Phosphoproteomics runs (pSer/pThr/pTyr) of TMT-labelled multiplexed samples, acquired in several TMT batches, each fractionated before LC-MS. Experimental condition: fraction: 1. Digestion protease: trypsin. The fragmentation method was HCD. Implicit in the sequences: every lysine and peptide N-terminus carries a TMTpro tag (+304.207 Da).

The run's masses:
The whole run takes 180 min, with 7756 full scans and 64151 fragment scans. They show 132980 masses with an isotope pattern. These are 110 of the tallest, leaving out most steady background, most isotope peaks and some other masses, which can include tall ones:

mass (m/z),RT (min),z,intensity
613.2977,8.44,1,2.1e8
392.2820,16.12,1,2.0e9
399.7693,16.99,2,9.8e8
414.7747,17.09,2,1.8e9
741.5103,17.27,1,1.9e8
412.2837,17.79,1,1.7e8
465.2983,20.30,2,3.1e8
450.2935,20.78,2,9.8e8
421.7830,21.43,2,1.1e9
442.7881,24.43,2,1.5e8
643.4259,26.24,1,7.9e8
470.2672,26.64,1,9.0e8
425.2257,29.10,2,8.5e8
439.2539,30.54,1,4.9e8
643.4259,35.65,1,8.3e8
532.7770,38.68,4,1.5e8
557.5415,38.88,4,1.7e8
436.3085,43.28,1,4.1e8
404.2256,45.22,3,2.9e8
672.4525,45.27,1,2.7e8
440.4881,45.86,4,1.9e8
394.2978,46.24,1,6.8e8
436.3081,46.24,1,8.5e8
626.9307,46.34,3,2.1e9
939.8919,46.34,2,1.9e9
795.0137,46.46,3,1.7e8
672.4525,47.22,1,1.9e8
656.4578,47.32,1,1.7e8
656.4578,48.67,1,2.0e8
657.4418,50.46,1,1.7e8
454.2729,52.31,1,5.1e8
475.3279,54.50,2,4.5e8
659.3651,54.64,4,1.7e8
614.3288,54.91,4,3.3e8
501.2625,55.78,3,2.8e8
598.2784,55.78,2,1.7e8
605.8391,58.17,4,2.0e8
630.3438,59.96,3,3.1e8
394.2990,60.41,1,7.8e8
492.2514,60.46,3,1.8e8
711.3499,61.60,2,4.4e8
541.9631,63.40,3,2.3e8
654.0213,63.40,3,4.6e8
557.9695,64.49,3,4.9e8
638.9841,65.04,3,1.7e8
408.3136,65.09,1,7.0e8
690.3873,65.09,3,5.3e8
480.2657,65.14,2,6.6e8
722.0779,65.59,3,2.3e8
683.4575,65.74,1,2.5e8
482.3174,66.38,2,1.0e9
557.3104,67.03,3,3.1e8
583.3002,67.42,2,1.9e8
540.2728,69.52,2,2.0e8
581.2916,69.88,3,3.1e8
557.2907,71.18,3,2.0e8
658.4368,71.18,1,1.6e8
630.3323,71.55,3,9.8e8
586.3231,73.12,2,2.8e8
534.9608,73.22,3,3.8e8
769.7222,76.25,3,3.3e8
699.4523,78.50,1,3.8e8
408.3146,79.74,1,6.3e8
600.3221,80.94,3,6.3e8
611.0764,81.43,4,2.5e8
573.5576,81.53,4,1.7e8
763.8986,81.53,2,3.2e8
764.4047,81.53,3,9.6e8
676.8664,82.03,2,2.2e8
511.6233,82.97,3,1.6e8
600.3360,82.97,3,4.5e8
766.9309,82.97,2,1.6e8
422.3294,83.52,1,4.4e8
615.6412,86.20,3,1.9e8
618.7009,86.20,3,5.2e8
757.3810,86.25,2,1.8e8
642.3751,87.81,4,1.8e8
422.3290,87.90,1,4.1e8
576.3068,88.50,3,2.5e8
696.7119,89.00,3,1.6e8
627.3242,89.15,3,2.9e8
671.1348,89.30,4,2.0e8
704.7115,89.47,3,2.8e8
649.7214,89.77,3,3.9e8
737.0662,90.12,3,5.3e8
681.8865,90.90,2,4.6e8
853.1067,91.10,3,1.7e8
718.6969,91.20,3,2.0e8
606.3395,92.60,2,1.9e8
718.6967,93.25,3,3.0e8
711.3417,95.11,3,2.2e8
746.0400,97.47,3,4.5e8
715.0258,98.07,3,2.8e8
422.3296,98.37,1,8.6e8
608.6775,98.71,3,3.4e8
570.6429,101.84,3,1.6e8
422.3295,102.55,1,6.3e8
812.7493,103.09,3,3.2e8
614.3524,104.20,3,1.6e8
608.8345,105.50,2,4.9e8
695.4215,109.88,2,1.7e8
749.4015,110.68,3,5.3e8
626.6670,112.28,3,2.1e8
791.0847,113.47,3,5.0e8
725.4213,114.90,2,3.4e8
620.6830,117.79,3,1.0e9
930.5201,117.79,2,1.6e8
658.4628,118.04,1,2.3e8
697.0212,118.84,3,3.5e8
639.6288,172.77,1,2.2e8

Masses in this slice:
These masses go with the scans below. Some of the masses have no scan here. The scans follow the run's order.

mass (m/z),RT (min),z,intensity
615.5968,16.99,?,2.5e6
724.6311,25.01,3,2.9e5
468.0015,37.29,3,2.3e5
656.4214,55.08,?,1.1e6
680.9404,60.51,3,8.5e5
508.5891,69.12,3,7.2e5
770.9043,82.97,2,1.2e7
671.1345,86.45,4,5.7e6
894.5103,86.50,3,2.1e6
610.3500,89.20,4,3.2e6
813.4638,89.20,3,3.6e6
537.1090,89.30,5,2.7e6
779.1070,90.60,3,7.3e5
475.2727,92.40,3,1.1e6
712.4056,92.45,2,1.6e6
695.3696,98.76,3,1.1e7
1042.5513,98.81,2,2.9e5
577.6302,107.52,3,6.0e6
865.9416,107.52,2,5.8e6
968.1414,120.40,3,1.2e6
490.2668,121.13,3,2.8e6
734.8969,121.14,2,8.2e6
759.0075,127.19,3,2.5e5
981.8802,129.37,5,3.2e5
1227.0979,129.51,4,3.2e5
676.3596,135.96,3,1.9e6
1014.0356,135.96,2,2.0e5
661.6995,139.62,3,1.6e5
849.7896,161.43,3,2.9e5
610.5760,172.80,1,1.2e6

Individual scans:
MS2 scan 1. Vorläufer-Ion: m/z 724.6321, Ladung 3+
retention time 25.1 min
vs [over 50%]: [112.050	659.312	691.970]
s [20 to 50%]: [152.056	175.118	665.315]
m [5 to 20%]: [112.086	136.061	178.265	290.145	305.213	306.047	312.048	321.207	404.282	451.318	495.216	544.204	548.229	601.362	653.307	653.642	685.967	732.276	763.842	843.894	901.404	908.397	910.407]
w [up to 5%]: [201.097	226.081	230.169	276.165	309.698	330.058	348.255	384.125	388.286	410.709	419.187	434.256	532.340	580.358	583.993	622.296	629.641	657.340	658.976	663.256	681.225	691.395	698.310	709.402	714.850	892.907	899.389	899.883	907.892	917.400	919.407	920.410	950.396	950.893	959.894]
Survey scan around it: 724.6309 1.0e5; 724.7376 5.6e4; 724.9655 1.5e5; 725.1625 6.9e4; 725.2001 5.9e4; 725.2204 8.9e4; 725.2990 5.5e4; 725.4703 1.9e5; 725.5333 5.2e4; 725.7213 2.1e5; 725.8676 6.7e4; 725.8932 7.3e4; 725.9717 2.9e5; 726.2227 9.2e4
Sequences that fit: {"VQS[+79.9663]QEETRS[+79.9663]DEEDR": 0.90, "VQS[+79.9663]QEET[+79.9663]RSDEEDR": 0.10}
The fragments leave the site open.
Fragment matches, assuming the first:
691.970	precursor-H3PO4+++
175.118	y1
548.229	y4
290.145	y2
305.213	intact tag
763.842	b10-H3PO4++
495.216	y8-H3PO4++
732.276	y6-H3PO4
112.086	immonium R-NH3
544.204	y8++
404.282	b1
601.362	b3-H3PO4
950.893	b13-H3PO4++ 13C
663.256	y5
950.396	b13-H3PO4++
532.340	b2
419.187	y3

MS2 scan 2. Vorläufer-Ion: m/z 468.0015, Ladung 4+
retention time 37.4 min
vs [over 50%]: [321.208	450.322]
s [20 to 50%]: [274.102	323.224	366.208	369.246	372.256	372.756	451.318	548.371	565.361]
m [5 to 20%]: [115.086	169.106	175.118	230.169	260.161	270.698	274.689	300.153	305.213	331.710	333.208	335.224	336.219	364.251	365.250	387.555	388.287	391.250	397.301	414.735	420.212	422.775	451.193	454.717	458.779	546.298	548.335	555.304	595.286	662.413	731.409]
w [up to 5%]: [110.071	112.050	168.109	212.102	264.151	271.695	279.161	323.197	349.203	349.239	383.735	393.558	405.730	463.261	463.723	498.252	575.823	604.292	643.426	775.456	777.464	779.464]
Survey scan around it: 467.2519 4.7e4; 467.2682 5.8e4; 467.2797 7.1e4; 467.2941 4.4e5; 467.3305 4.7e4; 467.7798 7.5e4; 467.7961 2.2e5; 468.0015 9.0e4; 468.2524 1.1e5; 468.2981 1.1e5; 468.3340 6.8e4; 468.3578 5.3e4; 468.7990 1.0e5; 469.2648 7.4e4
Sequences that fit: {"RNSS[+79.9663]PPPSPNK": 0.85, "RNS[+79.9663]SPPPSPNK": 0.15}
The fragments leave the site open.
Fragment matches, assuming the first:
451.318	y1
366.208	b4-H3PO4++
565.361	y2
305.213	intact tag
595.286	b8-H2O++
331.710	y3++
414.735	b5-H3PO4++
731.409	b4-H3PO4
555.304	b8-H3PO4++
548.335	y2-NH3
662.413	y3
454.717	b5-H2O++
463.261	b6-H3PO4++
323.197	y3-NH3++
463.723	b5++
604.292	b8++

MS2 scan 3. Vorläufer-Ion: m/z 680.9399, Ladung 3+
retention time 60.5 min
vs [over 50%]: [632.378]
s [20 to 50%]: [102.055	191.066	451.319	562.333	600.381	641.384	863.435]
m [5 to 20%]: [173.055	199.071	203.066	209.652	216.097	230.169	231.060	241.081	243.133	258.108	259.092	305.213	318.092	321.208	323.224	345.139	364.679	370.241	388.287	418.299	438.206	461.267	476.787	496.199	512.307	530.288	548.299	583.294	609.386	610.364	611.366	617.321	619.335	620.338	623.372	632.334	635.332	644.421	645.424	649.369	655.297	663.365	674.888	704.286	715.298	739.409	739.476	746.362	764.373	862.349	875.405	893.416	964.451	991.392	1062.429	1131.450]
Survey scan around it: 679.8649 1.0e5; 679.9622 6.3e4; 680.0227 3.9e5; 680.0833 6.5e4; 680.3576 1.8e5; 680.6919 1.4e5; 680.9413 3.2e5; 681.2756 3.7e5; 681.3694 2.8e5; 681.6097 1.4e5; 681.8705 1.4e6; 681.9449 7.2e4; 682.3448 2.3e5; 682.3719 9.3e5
Sequences that fit: {"SS[+79.9663]SSEEASQELESDDG": 0.55, "SSS[+79.9663]SEEASQELESDDG": 0.15, "S[+79.9663]SSSEEASQELESDDG": 0.10, "SSSS[+79.9663]EEASQELESDDG": 0.05}
The fragments leave the site open.
Fragment matches, assuming the first:
191.066	y2
102.055	immonium E
548.299	b3-H3PO4
305.213	intact tag
764.373	b5-H3PO4
991.392	b6
862.349	b5
715.298	b4-H2O
893.416	b6-H3PO4
1062.429	b7
173.055	y2-H2O
635.332	b4-H3PO4
964.451	b7-H3PO4
1131.450	b8-H2O
461.267	b2-H3PO4

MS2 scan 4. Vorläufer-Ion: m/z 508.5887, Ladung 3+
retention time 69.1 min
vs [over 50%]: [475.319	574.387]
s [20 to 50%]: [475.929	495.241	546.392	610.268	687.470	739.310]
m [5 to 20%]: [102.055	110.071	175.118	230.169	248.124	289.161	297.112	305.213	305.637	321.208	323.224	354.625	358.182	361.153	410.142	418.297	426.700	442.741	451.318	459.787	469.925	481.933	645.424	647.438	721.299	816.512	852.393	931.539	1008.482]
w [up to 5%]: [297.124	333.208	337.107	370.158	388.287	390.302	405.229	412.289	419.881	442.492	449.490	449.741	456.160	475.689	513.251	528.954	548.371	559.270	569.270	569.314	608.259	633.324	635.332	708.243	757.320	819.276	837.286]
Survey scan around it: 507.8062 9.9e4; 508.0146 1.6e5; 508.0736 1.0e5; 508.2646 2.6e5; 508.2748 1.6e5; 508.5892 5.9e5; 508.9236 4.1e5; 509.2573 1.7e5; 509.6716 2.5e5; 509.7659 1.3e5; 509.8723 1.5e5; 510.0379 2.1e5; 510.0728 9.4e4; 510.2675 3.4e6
Sequences that fit: {"LGVIEDHS[+79.9663]NR": 0.99}
Fragment matches:
574.387	b3
475.319	b2
495.241	y4-H3PO4
739.310	y6-H3PO4
475.929	precursor-H3PO4+++
610.268	y5-H3PO4
546.392	a3
687.470	b4
852.393	y7-H3PO4
358.182	y3-H3PO4
289.161	y2
418.297	b1
248.124	y4-H3PO4++
110.071	immonium H
931.539	b6
305.213	intact tag
305.637	y5-H3PO4++
426.700	y7-H3PO4++
1008.482	y9-H3PO4
297.112	y4++
175.118	y1
816.512	b5
102.055	immonium E
354.625	y5++
410.142	y6-H2O++
837.286	y6
819.276	y6-H2O
569.314	b8-H3PO4++
370.158	y6-H3PO4++
708.243	y5
475.689	y7++
456.160	y3
390.302	a1

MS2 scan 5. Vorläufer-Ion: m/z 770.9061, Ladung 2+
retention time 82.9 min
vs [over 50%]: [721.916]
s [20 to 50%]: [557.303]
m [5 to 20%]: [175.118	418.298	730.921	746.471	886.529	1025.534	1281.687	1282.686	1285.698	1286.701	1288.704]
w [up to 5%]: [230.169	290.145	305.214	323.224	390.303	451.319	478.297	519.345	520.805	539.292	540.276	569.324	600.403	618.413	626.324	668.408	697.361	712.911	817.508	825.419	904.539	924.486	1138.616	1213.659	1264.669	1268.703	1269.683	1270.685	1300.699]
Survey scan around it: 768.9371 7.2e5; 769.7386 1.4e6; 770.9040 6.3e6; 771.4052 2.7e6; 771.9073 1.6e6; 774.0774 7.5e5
Sequences that fit: {"ITVQAS[+79.9663]PGLDR": 0.99}
Fragment matches:
721.916	precursor-H3PO4++
557.303	y5
886.529	b6-H3PO4
1025.534	y10-H3PO4
418.298	b1
175.118	y1
746.471	b4
519.345	b2
618.413	b3
390.303	a1
305.214	intact tag
1268.703	b10-H3PO4
697.361	y7-H3PO4
924.486	y9-H3PO4
825.419	y8-H3PO4
817.508	b5
539.292	y5-H2O
540.276	y5-NH3
290.145	y2
600.403	b3-H2O
626.324	y6-H3PO4

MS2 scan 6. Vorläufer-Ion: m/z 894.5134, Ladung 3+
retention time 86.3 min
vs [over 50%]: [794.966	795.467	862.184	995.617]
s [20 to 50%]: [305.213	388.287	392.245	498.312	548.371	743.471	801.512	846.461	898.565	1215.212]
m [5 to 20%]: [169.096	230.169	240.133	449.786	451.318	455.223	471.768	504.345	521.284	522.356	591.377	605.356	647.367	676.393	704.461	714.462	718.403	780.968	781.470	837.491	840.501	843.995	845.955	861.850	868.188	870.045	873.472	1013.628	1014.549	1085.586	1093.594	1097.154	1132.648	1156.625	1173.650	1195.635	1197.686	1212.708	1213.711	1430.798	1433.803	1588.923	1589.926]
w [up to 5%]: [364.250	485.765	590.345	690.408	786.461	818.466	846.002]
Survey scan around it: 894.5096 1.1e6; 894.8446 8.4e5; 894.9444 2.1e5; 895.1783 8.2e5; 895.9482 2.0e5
Sequences that fit: {"SPTGAQPAAAKPPPLS[+79.9663]AK": 0.99}
Fragment matches:
995.617	y7-H3PO4
795.467	b11++ 13C
794.966	b11++
846.461	b6
392.245	b1
898.565	y6-H3PO4
305.213	intact tag
801.512	y5-H3PO4
498.312	y7-H3PO4++
743.471	internal PAAAK
451.318	y1
449.786	y6-H3PO4++
718.403	b5
1156.625	b10
591.377	y3-H3PO4
1589.926	b11 13C
522.356	y2
1085.586	b9
1588.923	b11
1093.594	y7
861.850	precursor-H3PO4+++
240.133	internal PAA
647.367	b4
1014.549	b8
169.096	internal PA
714.462	y8-H3PO4++
504.345	y2-H2O
455.223	internal PTGAQ
704.461	y4-H3PO4
590.345	b3
818.466	a6
364.250	a1
690.408	a5

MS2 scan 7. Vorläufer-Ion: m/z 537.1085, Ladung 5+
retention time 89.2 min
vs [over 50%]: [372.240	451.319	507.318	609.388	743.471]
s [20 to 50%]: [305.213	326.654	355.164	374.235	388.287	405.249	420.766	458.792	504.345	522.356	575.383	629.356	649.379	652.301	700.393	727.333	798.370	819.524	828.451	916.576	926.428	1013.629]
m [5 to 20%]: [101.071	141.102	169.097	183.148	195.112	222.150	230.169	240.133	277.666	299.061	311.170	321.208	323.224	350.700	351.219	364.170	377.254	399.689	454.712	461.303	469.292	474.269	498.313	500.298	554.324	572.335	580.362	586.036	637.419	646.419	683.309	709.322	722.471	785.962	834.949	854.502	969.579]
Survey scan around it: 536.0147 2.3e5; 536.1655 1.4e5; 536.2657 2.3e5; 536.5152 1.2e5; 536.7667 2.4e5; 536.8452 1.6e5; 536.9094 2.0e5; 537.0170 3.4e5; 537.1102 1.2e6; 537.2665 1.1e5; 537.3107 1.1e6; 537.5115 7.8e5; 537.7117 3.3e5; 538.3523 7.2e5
Sequences that fit: {"S[+79.9663]PTGAQPAAAKPPPLSAK": 0.98}
Fragment matches:
451.319	y1
609.388	y3
507.318	y7++
743.471	internal PAAAK
458.792	y6++
305.213	intact tag
522.356	y2
819.524	y5
727.333	b4
575.383	internal AAK
1013.629	y7
652.301	b3-H2O
798.370	b5
926.428	b6
916.576	y6
629.356	b4-H3PO4
405.249	internal PPPL
828.451	b6-H3PO4
700.393	b5-H3PO4
504.345	y2-H2O
969.579	y14-NH3++
722.471	y4
586.036	y12+++
240.133	internal PAA
169.097	internal PA
101.071	immonium Q
646.419	internal AAAK
709.322	b4-H2O
498.313	y7-H2O++
785.962	b11-H3PO4++
834.949	b11++
195.112	internal PP
311.170	internal PAAA
141.102	internal PA-CO
572.335	b3-H3PO4

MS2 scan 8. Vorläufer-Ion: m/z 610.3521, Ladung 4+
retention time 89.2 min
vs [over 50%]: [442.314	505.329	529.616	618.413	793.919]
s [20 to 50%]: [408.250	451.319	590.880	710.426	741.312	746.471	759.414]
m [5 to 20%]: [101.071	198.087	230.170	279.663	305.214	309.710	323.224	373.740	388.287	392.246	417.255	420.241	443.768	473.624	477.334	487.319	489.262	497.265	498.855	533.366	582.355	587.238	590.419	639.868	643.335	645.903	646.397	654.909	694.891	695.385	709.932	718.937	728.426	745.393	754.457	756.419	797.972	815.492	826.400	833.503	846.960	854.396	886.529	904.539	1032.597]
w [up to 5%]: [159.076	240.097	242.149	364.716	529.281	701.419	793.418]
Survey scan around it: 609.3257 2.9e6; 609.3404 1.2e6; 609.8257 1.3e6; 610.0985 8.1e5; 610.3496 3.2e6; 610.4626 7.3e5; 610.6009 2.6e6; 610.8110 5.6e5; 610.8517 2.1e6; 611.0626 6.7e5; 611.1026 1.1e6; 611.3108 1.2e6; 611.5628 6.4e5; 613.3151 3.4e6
Sequences that fit: {"SIIQSAQQDS[+79.9663]IKK": 0.99}
Fragment matches:
505.329	b2
618.413	b3
442.314	y2++
590.880	y5-H3PO4++
451.319	y1
746.471	b4
759.414	y7-NH3++
392.246	b1
695.385	y6-NH3++
533.366	y4-H3PO4++
101.071	immonium Q
904.539	b6
654.909	y6-H3PO4++
582.355	y4++
833.503	b5
498.855	y3++
815.492	b5-H2O
305.214	intact tag
797.972	y9-H3PO4++
639.868	y5++
694.891	y6-H2O++
718.937	y7-H3PO4++
487.319	b2-H2O
477.334	a2
886.529	b6-H2O
1032.597	b7
846.960	y9++
754.457	y8-H3PO4++
590.419	a3
242.149	internal IQ
159.076	internal SA

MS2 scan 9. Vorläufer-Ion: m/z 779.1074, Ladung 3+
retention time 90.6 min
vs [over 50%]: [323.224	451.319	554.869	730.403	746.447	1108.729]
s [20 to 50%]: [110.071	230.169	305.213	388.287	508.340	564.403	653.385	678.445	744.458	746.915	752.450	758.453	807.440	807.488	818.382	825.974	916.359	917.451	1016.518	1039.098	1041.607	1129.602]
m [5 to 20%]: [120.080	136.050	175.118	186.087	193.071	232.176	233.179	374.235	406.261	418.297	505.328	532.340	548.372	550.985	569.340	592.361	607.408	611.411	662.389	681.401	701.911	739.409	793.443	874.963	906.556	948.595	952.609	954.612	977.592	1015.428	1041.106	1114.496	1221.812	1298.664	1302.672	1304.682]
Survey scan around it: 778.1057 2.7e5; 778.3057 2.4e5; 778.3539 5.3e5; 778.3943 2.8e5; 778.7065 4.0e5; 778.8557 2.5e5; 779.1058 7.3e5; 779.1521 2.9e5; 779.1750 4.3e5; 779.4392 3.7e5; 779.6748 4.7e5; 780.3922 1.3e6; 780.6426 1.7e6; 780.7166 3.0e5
Sequences that fit: {"S[+79.9663]GEEEVVIPQKK": 0.85}
Fragment matches:
1108.729	y4
746.447	precursor-H3PO4+++
451.319	y1
554.869	y4++
1016.518	b7-H3PO4
1129.602	b8-H3PO4
917.451	b6-H3PO4
305.213	intact tag
818.382	b5-H3PO4
916.359	b5
611.411	y5++
1015.428	b6
1114.496	b7
1221.812	y5

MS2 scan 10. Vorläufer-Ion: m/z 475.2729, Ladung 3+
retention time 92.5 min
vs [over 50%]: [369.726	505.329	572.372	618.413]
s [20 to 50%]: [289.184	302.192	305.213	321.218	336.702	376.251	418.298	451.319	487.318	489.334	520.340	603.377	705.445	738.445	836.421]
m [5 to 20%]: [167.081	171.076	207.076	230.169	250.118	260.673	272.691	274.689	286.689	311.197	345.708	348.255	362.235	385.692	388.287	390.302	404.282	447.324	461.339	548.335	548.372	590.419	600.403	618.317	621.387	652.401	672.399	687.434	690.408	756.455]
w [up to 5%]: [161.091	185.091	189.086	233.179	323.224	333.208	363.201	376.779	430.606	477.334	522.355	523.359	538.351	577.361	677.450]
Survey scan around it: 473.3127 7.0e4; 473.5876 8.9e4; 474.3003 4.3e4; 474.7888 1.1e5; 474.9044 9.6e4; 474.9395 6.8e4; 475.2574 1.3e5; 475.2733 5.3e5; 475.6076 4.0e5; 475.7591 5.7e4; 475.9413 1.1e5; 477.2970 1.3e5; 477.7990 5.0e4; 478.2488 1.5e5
Sequences that fit: {"LSLSTS[+79.9663]K": 0.98}
Fragment matches:
505.329	b2
618.413	b3
451.319	y1
418.298	b1
520.340	y2-H3PO4
487.318	b2-H2O
305.213	intact tag
705.445	b4
260.673	y2-H3PO4++
687.434	b4-H2O
590.419	a3
600.403	b3-H2O
618.317	y2
621.387	y3-H3PO4
390.302	a1
311.197	y3-H3PO4++
477.334	a2
677.450	a4

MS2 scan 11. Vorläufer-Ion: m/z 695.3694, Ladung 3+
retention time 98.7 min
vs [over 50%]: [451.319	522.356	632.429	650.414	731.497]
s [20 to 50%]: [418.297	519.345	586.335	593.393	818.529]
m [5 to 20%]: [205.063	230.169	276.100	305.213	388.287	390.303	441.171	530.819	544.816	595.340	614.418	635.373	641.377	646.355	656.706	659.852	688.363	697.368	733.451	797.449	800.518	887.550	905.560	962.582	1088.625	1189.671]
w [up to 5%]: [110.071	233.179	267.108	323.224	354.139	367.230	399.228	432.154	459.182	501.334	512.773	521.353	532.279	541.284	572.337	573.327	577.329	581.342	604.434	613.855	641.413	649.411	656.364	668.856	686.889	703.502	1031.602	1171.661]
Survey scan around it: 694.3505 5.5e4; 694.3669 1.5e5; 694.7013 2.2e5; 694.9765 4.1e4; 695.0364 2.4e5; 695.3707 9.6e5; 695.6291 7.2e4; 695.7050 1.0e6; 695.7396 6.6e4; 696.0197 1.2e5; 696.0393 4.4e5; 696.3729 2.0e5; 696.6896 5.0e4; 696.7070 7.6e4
Sequences that fit: {"ITLVSSGS[+79.9663]GTM[+15.9949]GAAK": 0.99}
Fragment matches:
522.356	y2
731.497	b4
650.414	y4
451.319	y1
632.429	b3
818.529	b5
593.393	y3
418.297	b1
519.345	b2
905.560	b6
887.550	b6-H2O
797.449	y5
733.451	y5-CH4SO
800.518	b5-H2O
205.063	internal M[+15.9949]G
305.213	intact tag
1088.625	b9-H3PO4
276.100	internal M[+15.9949]GA
614.418	b3-H2O
962.582	b7
390.303	a1
1189.671	b10-H3PO4
703.502	a4
1031.602	b8-H3PO4
367.230	y5-CH4SO++
541.284	y9-H3PO4++
604.434	a3
399.228	y5++
512.773	y8-H3PO4++
501.334	b2-H2O

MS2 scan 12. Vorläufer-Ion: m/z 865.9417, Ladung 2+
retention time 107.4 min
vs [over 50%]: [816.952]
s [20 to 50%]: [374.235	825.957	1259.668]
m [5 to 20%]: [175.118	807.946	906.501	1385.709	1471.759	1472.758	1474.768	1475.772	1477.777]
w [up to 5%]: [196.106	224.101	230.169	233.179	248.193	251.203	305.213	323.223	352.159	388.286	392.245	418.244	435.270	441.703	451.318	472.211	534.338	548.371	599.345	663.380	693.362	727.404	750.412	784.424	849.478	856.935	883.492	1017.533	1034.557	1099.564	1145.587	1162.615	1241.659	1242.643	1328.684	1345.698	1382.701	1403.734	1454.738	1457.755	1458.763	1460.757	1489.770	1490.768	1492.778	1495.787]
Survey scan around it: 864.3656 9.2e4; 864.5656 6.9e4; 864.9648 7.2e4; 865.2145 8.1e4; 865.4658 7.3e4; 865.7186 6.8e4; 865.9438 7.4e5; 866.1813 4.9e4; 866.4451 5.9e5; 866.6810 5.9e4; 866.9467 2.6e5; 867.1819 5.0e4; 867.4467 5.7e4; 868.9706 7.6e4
Sequences that fit: {"S[+79.9663]PQQGVSEVFLR": 0.99}
Fragment matches:
816.952	precursor-H3PO4++
1259.668	y11
906.501	y8
175.118	y1
1034.557	y9
534.338	y4
750.412	y6
305.213	intact tag
1241.659	y11-H2O
1162.615	y10
1099.564	b8-H3PO4
599.345	b3-H3PO4
856.935	precursor-H2O++
883.492	b6-H3PO4
435.270	y3
418.244	y3-NH3
727.404	b4-H3PO4
1145.587	y10-NH3
1242.643	y11-NH3
1345.698	b10-H3PO4
849.478	y7
663.380	y5
1017.533	y9-NH3
472.211	b1
784.424	b5-H3PO4

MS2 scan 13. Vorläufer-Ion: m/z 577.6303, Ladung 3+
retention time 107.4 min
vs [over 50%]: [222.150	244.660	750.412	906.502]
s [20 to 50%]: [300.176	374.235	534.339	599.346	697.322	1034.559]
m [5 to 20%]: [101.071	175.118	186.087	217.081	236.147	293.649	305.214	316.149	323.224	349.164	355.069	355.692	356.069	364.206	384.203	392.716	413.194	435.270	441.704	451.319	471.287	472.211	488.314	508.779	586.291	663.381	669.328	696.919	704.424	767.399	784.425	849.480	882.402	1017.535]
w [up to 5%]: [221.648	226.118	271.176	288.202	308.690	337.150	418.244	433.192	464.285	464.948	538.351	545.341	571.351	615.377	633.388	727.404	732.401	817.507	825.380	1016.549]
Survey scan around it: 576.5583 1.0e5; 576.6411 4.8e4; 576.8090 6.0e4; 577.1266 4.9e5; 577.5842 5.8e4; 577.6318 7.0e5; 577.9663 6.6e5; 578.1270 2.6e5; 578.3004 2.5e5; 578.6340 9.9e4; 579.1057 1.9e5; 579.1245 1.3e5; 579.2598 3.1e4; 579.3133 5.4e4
Same neutral mass as scan 12, in a different charge state and at about the same time. The peaks in common include scan 12's y1, y3, y4, y5, y6, y7, y8 and y9.
Sequences that fit: {"S[+79.9663]PQQGVSEVFLR": 0.99}
Fragment matches:
750.412	y6
906.502	y8
697.322	b3
534.339	y4
599.346	b3-H3PO4
1034.559	y9
663.381	y5
849.480	y7
435.270	y3
175.118	y1
508.779	y9-H2O++
1017.535	y9-NH3
101.071	immonium Q
784.425	b5-H3PO4
882.402	b5
471.287	b2-H3PO4
217.081	internal SE
669.328	a3
186.087	internal QG
472.211	b1
305.214	intact tag
316.149	internal VSE
727.404	b4-H3PO4
288.202	y2
418.244	y3-NH3
825.380	b4
226.118	internal PQ
1016.549	y9-H2O
271.176	y2-NH3
732.401	y6-H2O

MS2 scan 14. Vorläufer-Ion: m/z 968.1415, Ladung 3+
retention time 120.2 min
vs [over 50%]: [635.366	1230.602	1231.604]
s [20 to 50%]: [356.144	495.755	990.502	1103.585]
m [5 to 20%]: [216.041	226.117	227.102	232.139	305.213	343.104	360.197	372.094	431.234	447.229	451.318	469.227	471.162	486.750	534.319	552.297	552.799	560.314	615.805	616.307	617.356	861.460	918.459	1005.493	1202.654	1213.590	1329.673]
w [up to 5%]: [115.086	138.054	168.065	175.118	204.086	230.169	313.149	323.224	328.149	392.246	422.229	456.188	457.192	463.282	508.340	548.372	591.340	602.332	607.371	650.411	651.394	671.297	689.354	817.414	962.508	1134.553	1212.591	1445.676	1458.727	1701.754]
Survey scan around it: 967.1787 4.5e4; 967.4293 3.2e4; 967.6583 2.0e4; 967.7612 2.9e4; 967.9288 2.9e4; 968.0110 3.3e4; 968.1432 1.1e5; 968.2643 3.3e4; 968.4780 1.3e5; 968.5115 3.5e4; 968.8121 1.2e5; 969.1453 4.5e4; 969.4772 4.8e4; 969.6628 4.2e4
Sequences that fit: {"SAATPEELVY[+79.9663]QVPQSTQELSGAGR": 0.99}
Fragment matches:
1231.604	y12 13C
1230.602	y12
635.366	b4
990.502	b7
356.144	internal PEE
1103.585	b8
534.319	b3
1005.493	y10
471.162	internal VY[+79.9663]Q
227.102	internal PE
617.356	b4-H2O
616.307	y12++ 13C
861.460	b6
1202.654	b9
615.805	y12++
343.104	internal VY[+79.9663]
372.094	internal Y[+79.9663]Q
447.229	y5
226.117	internal PQ
360.197	y4
469.227	internal PEEL
216.041	immonium Y(ph)
1329.673	y13
560.314	y6
1213.590	y12-H2O 13C
232.139	y2
305.213	intact tag
918.459	y9
463.282	b2
1212.591	y12-H2O
689.354	y7
817.414	y8
457.192	internal TPEE
456.188	internal LVY[+79.9663]
313.149	internal PQS
175.118	y1
1445.676	b10
328.149	internal TPE
392.246	b1
671.297	internal PQSTQE
962.508	a7
607.371	a4

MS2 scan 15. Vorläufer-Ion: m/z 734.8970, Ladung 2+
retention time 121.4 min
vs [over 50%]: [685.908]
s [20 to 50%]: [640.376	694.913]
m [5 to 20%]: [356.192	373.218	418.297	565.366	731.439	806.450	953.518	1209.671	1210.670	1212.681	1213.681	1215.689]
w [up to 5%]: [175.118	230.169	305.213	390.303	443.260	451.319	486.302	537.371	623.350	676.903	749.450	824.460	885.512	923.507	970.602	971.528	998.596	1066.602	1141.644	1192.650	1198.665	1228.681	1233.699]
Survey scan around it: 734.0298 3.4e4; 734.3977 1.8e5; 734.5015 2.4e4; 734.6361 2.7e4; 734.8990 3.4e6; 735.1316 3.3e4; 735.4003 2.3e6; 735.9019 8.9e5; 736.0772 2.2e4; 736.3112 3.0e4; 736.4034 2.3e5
Sequences that fit: {"LFPS[+79.9663]PGLPTR": 0.99}
Fragment matches:
685.908	precursor-H3PO4++
640.376	y6
565.366	b2
418.297	b1
731.439	b4-H3PO4
806.450	y8-H3PO4
373.218	y3
356.192	y3-NH3
953.518	y9-H3PO4
390.303	a1
998.596	b7-H3PO4
305.213	intact tag
175.118	y1
537.371	a2
486.302	y4
623.350	y6-NH3
885.512	b6-H3PO4

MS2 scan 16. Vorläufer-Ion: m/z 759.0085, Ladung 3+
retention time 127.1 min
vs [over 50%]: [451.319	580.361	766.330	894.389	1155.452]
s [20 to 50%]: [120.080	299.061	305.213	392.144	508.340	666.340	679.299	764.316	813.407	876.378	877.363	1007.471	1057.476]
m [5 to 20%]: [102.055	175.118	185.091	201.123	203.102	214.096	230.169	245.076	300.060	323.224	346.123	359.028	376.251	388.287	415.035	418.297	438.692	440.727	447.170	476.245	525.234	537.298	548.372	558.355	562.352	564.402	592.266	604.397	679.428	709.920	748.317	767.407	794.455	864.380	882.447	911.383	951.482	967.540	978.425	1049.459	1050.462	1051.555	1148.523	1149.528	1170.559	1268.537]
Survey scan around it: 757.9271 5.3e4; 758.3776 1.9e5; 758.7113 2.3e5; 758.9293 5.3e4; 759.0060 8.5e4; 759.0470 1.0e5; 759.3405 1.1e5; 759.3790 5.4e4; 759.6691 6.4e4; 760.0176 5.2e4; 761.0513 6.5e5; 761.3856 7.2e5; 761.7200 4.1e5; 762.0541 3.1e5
Sequences that fit: {"S[+79.9663]YEFEDLLQSSSENSR": 0.99}
Fragment matches:
766.330	y7
1155.452	b6
894.389	y8
1057.476	b6-H3PO4
764.316	b3
120.080	immonium F
679.299	y6
305.213	intact tag
666.340	b3-H3PO4
1007.471	y9
877.363	y8-NH3
876.378	y8-H2O
813.407	b4-H3PO4
392.144	internal FED
175.118	y1
245.076	internal ED
911.383	b4
1268.537	b7
1170.559	b7-H3PO4
592.266	y5
537.298	b2-H3PO4
438.692	y8-H2O++
102.055	immonium E
748.317	y7-H2O

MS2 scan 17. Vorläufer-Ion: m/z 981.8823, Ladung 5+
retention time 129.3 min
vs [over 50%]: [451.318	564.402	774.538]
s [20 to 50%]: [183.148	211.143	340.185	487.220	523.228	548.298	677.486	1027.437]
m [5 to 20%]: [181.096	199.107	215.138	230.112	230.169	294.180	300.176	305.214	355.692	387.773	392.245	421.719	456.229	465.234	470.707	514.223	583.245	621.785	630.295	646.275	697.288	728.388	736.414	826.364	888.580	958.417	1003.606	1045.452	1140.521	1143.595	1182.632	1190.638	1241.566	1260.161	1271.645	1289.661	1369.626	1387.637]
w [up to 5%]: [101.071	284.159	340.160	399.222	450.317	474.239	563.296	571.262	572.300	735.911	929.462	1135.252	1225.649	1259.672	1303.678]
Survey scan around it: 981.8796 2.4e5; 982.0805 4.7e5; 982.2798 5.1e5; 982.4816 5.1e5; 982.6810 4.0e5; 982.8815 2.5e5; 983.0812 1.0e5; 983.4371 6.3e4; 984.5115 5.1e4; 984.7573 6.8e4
Sequences that fit: {"SSS[+79.9663]PTNSLTQPIEM[+15.9949]PTLSSS[+79.9663]PTEERPTVGPGQQDNPLLK": 0.40, "SS[+79.9663]SPTNSLTQPIEM[+15.9949]PTLSSS[+79.9663]PTEERPTVGPGQQDNPLLK": 0.10, "SSS[+79.9663]PTNSLTQPIEM[+15.9949]PTLS[+79.9663]SSPTEERPTVGPGQQDNPLLK": 0.10, "SSS[+79.9663]PTNSLTQPIEM[+15.9949]PTLSS[+79.9663]SPTEERPTVGPGQQDNPLLK": 0.10}
The fragments leave the site open.
Fragment matches, assuming the first:
451.318	y1
564.402	y2
774.538	y4
183.148	internal PI-CO
548.298	b3-H3PO4
487.220	internal PIEM[+15.9949]
211.143	internal PI
1027.437	b7-H2O
340.185	internal PIE
677.486	y3
387.773	y4++
826.364	b5-H2O
958.417	b6
1387.637	b10
1241.566	b9-H2O
1140.521	b8-H2O
1369.626	b10-H2O
392.245	b1
888.580	y5
646.275	b3
181.096	internal PT-H2O
230.112	internal TQ
1003.606	y6
199.107	internal PT
736.414	y11++ 13C
1289.661	b10-H3PO4
1045.452	b7
305.214	intact tag
1190.638	y19++
215.138	internal LT
735.911	y11++
340.160	internal GPGQ
101.071	immonium Q
399.222	internal PTLS

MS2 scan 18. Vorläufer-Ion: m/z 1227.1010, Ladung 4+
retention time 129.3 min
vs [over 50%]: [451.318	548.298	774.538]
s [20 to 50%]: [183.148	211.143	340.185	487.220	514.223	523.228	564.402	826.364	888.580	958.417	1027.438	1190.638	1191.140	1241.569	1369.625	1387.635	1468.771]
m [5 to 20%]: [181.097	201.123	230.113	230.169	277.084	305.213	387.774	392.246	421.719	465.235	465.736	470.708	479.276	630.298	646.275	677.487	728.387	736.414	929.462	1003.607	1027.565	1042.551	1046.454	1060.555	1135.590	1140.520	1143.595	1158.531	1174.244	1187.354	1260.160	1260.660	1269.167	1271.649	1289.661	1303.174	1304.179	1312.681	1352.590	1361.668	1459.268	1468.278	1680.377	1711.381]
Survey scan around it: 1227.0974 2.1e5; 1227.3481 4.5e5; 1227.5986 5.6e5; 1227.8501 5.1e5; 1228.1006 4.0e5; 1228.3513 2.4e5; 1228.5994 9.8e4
Sequences that fit: {"SSS[+79.9663]PTNSLTQPIEM[+15.9949]PTLSSS[+79.9663]PTEERPTVGPGQQDNPLLK": 0.55, "SSS[+79.9663]PTNSLTQPIEM[+15.9949]PTLS[+79.9663]SSPTEERPTVGPGQQDNPLLK": 0.15, "SSS[+79.9663]PTNSLTQPIEM[+15.9949]PTLSS[+79.9663]SPTEERPTVGPGQQDNPLLK": 0.10, "SSS[+79.9663]PTNSLTQPIEM[+15.9949]PT[+79.9663]LSSSPTEERPTVGPGQQDNPLLK": 0.05}
The fragments leave the site open.
Fragment matches, assuming the first:
451.318	y1
774.538	y4
548.298	b3-H3PO4
1191.140	y19++ 13C
564.402	y2
487.220	internal PIEM[+15.9949]
183.148	internal PI-CO
888.580	y5
340.185	internal PIE
1387.635	b10
1369.625	b10-H2O
211.143	internal PI
1241.569	b9-H2O
826.364	b5-H2O
1190.638	y19++
1027.438	b7-H2O
958.417	b6
1140.520	b8-H2O
392.246	b1
1289.661	b10-H3PO4
305.213	intact tag
230.113	internal TQ
646.275	b3
677.487	y3
1003.607	y6
1060.555	b8-H3PO4
277.084	internal EM[+15.9949]
387.774	y4++
479.276	b2
1158.531	b8
201.123	internal SL

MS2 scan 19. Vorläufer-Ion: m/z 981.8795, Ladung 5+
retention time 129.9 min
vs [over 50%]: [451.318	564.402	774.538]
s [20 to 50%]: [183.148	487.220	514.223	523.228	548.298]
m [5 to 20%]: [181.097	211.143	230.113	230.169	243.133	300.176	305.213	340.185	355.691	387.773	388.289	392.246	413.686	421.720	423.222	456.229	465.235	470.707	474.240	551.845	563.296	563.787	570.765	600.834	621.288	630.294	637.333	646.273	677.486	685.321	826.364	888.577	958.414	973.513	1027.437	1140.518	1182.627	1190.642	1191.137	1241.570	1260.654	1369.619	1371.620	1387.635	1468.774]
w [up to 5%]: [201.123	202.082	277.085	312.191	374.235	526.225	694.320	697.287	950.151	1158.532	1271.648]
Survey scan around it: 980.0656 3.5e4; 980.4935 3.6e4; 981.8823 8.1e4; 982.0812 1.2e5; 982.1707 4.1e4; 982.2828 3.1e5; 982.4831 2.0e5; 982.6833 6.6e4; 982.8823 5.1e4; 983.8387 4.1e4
Sequences that fit: {"SSS[+79.9663]PT[+79.9663]NSLTQPIEM[+15.9949]PTLSSSPTEERPTVGPGQQDNPLLK": 0.35, "SSS[+79.9663]PTNSLTQPIEM[+15.9949]PTLSSS[+79.9663]PTEERPTVGPGQQDNPLLK": 0.15, "SS[+79.9663]SPT[+79.9663]NSLTQPIEM[+15.9949]PTLSSSPTEERPTVGPGQQDNPLLK": 0.10, "SSS[+79.9663]PTNS[+79.9663]LTQPIEM[+15.9949]PTLSSSPTEERPTVGPGQQDNPLLK": 0.05}
The fragments leave the site open.
Fragment matches, assuming the first:
451.318	y1
564.402	y2
774.538	y4
183.148	internal PI-CO
548.298	b3-H3PO4
487.220	internal PIEM[+15.9949]
340.185	internal PIE
387.773	y4++
677.486	y3
211.143	internal PI
826.364	b5-H3PO4
1027.437	b7-H3PO4
1241.570	b9-H3PO4
1191.137	y19++ 13C
1140.518	b8-H3PO4
888.577	y5
392.246	b1
305.213	intact tag
1369.619	b10-H3PO4
230.113	internal TQ
1190.642	y19++
685.321	internal PIEM[+15.9949]PT
243.133	internal IE
646.273	b3
201.123	internal SL
277.085	internal EM[+15.9949]
202.082	internal NS
526.225	internal PGQQD
312.191	internal PTL

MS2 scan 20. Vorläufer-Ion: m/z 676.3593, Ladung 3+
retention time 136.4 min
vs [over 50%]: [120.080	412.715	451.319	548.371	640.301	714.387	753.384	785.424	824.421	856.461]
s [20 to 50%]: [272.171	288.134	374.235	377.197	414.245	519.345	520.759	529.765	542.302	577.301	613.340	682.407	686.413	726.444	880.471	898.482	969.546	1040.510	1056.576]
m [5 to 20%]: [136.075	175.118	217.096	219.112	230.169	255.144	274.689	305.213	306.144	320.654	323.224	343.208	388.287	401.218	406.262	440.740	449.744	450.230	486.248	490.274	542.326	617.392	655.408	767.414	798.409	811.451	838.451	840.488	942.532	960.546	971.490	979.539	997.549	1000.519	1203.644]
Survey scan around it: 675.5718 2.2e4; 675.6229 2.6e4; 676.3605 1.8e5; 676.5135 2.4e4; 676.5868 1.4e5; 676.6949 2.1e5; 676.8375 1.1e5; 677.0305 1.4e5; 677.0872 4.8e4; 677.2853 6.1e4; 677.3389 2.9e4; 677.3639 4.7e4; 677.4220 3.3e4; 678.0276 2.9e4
Sequences that fit: {"S[+79.9663]PALAFSLAATAQAAPR": 0.99}
Fragment matches:
856.461	y9
785.424	y8
640.301	b3
753.384	b4
824.421	b5
714.387	y7
120.080	immonium F
1040.510	b7-H2O
613.340	y6
272.171	y2
288.134	internal AFS-H2O
1056.576	y11
726.444	b5-H3PO4
542.302	y5
969.546	y10
414.245	y4
343.208	y3
655.408	b4-H3PO4
255.144	y2-NH3
1203.644	y12
305.213	intact tag
971.490	b6
175.118	y1
838.451	y9-H2O
306.144	internal AFS
219.112	internal AF
767.414	y8-H2O
960.546	b7-H3PO4
542.326	b3-H3PO4

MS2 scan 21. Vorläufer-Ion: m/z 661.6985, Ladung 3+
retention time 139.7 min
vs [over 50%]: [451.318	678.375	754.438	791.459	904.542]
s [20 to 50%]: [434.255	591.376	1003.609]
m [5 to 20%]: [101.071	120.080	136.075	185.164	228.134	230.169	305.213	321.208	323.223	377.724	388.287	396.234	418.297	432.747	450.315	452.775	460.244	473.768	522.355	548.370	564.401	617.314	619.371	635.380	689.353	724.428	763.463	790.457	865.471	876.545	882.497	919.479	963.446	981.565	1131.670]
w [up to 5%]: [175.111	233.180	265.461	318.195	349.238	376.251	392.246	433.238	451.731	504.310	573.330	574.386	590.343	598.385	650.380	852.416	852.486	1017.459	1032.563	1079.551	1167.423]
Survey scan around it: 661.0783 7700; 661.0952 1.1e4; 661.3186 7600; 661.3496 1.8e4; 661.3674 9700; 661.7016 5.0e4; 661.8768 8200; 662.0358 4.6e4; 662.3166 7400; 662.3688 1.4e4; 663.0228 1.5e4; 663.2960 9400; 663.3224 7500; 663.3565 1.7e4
Sequences that fit: {"EPFLLVQYS[+79.9663]AK": 0.99}
Fragment matches:
451.318	y1
791.459	b4
904.542	b5
678.375	b3
754.438	y4-H3PO4
434.255	b1
591.376	y3-H3PO4
1003.609	b6
522.355	y2
377.724	y4-H3PO4++
305.213	intact tag
228.134	internal VQ
882.497	y5-H3PO4
136.075	immonium Y
689.353	y3
120.080	immonium F
1131.670	b7
101.071	immonium Q
876.545	a5
981.565	y6-H3PO4
763.463	a4
963.446	y5-NH3
852.416	y4
650.380	a3
1079.551	y6

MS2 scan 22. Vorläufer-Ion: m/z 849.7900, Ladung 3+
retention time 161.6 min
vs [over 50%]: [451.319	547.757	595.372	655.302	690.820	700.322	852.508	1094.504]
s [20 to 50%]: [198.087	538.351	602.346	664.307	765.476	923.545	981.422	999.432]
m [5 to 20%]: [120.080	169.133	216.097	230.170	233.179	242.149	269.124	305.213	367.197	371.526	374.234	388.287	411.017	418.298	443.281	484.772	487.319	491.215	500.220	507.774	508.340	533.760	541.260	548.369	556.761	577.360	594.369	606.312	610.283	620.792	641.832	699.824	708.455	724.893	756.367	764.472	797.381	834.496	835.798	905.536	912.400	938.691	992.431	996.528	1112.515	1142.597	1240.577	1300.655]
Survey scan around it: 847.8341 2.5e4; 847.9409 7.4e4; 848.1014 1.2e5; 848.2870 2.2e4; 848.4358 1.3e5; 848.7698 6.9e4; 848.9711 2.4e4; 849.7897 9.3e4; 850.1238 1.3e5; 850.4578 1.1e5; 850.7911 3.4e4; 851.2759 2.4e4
Sequences that fit: {"S[+79.9663]IDPDSIQSALLASGLGSK": 0.98}
Fragment matches:
595.372	y3
451.319	y1
700.322	b3
852.508	y6
1094.504	b7-H2O
538.351	y2
765.476	y5
981.422	b6-H2O
923.545	y7
999.432	b6
602.346	b3-H3PO4
198.087	internal QS-H2O
708.455	y4
912.400	b5
1240.577	b8
541.260	internal PDSIQ
1112.515	b7
1142.597	b8-H3PO4
577.360	y3-H2O
305.213	intact tag
216.097	internal QS
905.536	y7-H2O
797.381	b4
242.149	internal IQ
834.496	y6-H2O
1300.655	b10-H3PO4
374.234	y5-H2O++
487.319	b2-H3PO4

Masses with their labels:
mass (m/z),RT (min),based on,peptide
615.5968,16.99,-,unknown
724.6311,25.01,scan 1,VQS[+79.9663]QEETRS[+79.9663]DEEDR (site uncertain)
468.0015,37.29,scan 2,RNSS[+79.9663]PPPSPNK (site uncertain)
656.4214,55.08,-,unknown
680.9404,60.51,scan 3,SS[+79.9663]SSEEASQELESDDG (site uncertain)
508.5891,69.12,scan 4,LGVIEDHS[+79.9663]NR
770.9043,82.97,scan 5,ITVQAS[+79.9663]PGLDR
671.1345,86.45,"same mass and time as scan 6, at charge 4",SPTGAQPAAAKPPPLS[+79.9663]AK
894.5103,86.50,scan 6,SPTGAQPAAAKPPPLS[+79.9663]AK
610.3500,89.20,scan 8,SIIQSAQQDS[+79.9663]IKK
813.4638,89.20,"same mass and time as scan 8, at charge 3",SIIQSAQQDS[+79.9663]IKK
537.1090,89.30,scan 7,S[+79.9663]PTGAQPAAAKPPPLSAK
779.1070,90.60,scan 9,S[+79.9663]GEEEVVIPQKK
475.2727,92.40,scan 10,LSLSTS[+79.9663]K
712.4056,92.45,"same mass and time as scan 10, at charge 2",LSLSTS[+79.9663]K
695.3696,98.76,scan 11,ITLVSSGS[+79.9663]GTM[+15.9949]GAAK
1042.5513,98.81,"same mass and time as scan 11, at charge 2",ITLVSSGS[+79.9663]GTM[+15.9949]GAAK
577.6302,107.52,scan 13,S[+79.9663]PQQGVSEVFLR
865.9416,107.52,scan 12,S[+79.9663]PQQGVSEVFLR
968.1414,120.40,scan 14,SAATPEELVY[+79.9663]QVPQSTQELSGAGR
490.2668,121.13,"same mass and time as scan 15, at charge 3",LFPS[+79.9663]PGLPTR
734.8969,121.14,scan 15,LFPS[+79.9663]PGLPTR
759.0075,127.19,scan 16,S[+79.9663]YEFEDLLQSSSENSR
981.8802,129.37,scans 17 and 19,SSS[+79.9663]PTNSLTQPIEM[+15.9949]PTLSSS[+79.9663]PTEERPTVGPGQQDNPLLK (only a guess)
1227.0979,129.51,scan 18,SSS[+79.9663]PTNSLTQPIEM[+15.9949]PTLSSS[+79.9663]PTEERPTVGPGQQDNPLLK (site uncertain)
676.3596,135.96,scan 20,S[+79.9663]PALAFSLAATAQAAPR
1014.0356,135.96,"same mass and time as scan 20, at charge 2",S[+79.9663]PALAFSLAATAQAAPR
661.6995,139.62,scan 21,EPFLLVQYS[+79.9663]AK
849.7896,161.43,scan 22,S[+79.9663]IDPDSIQSALLASGLGSK
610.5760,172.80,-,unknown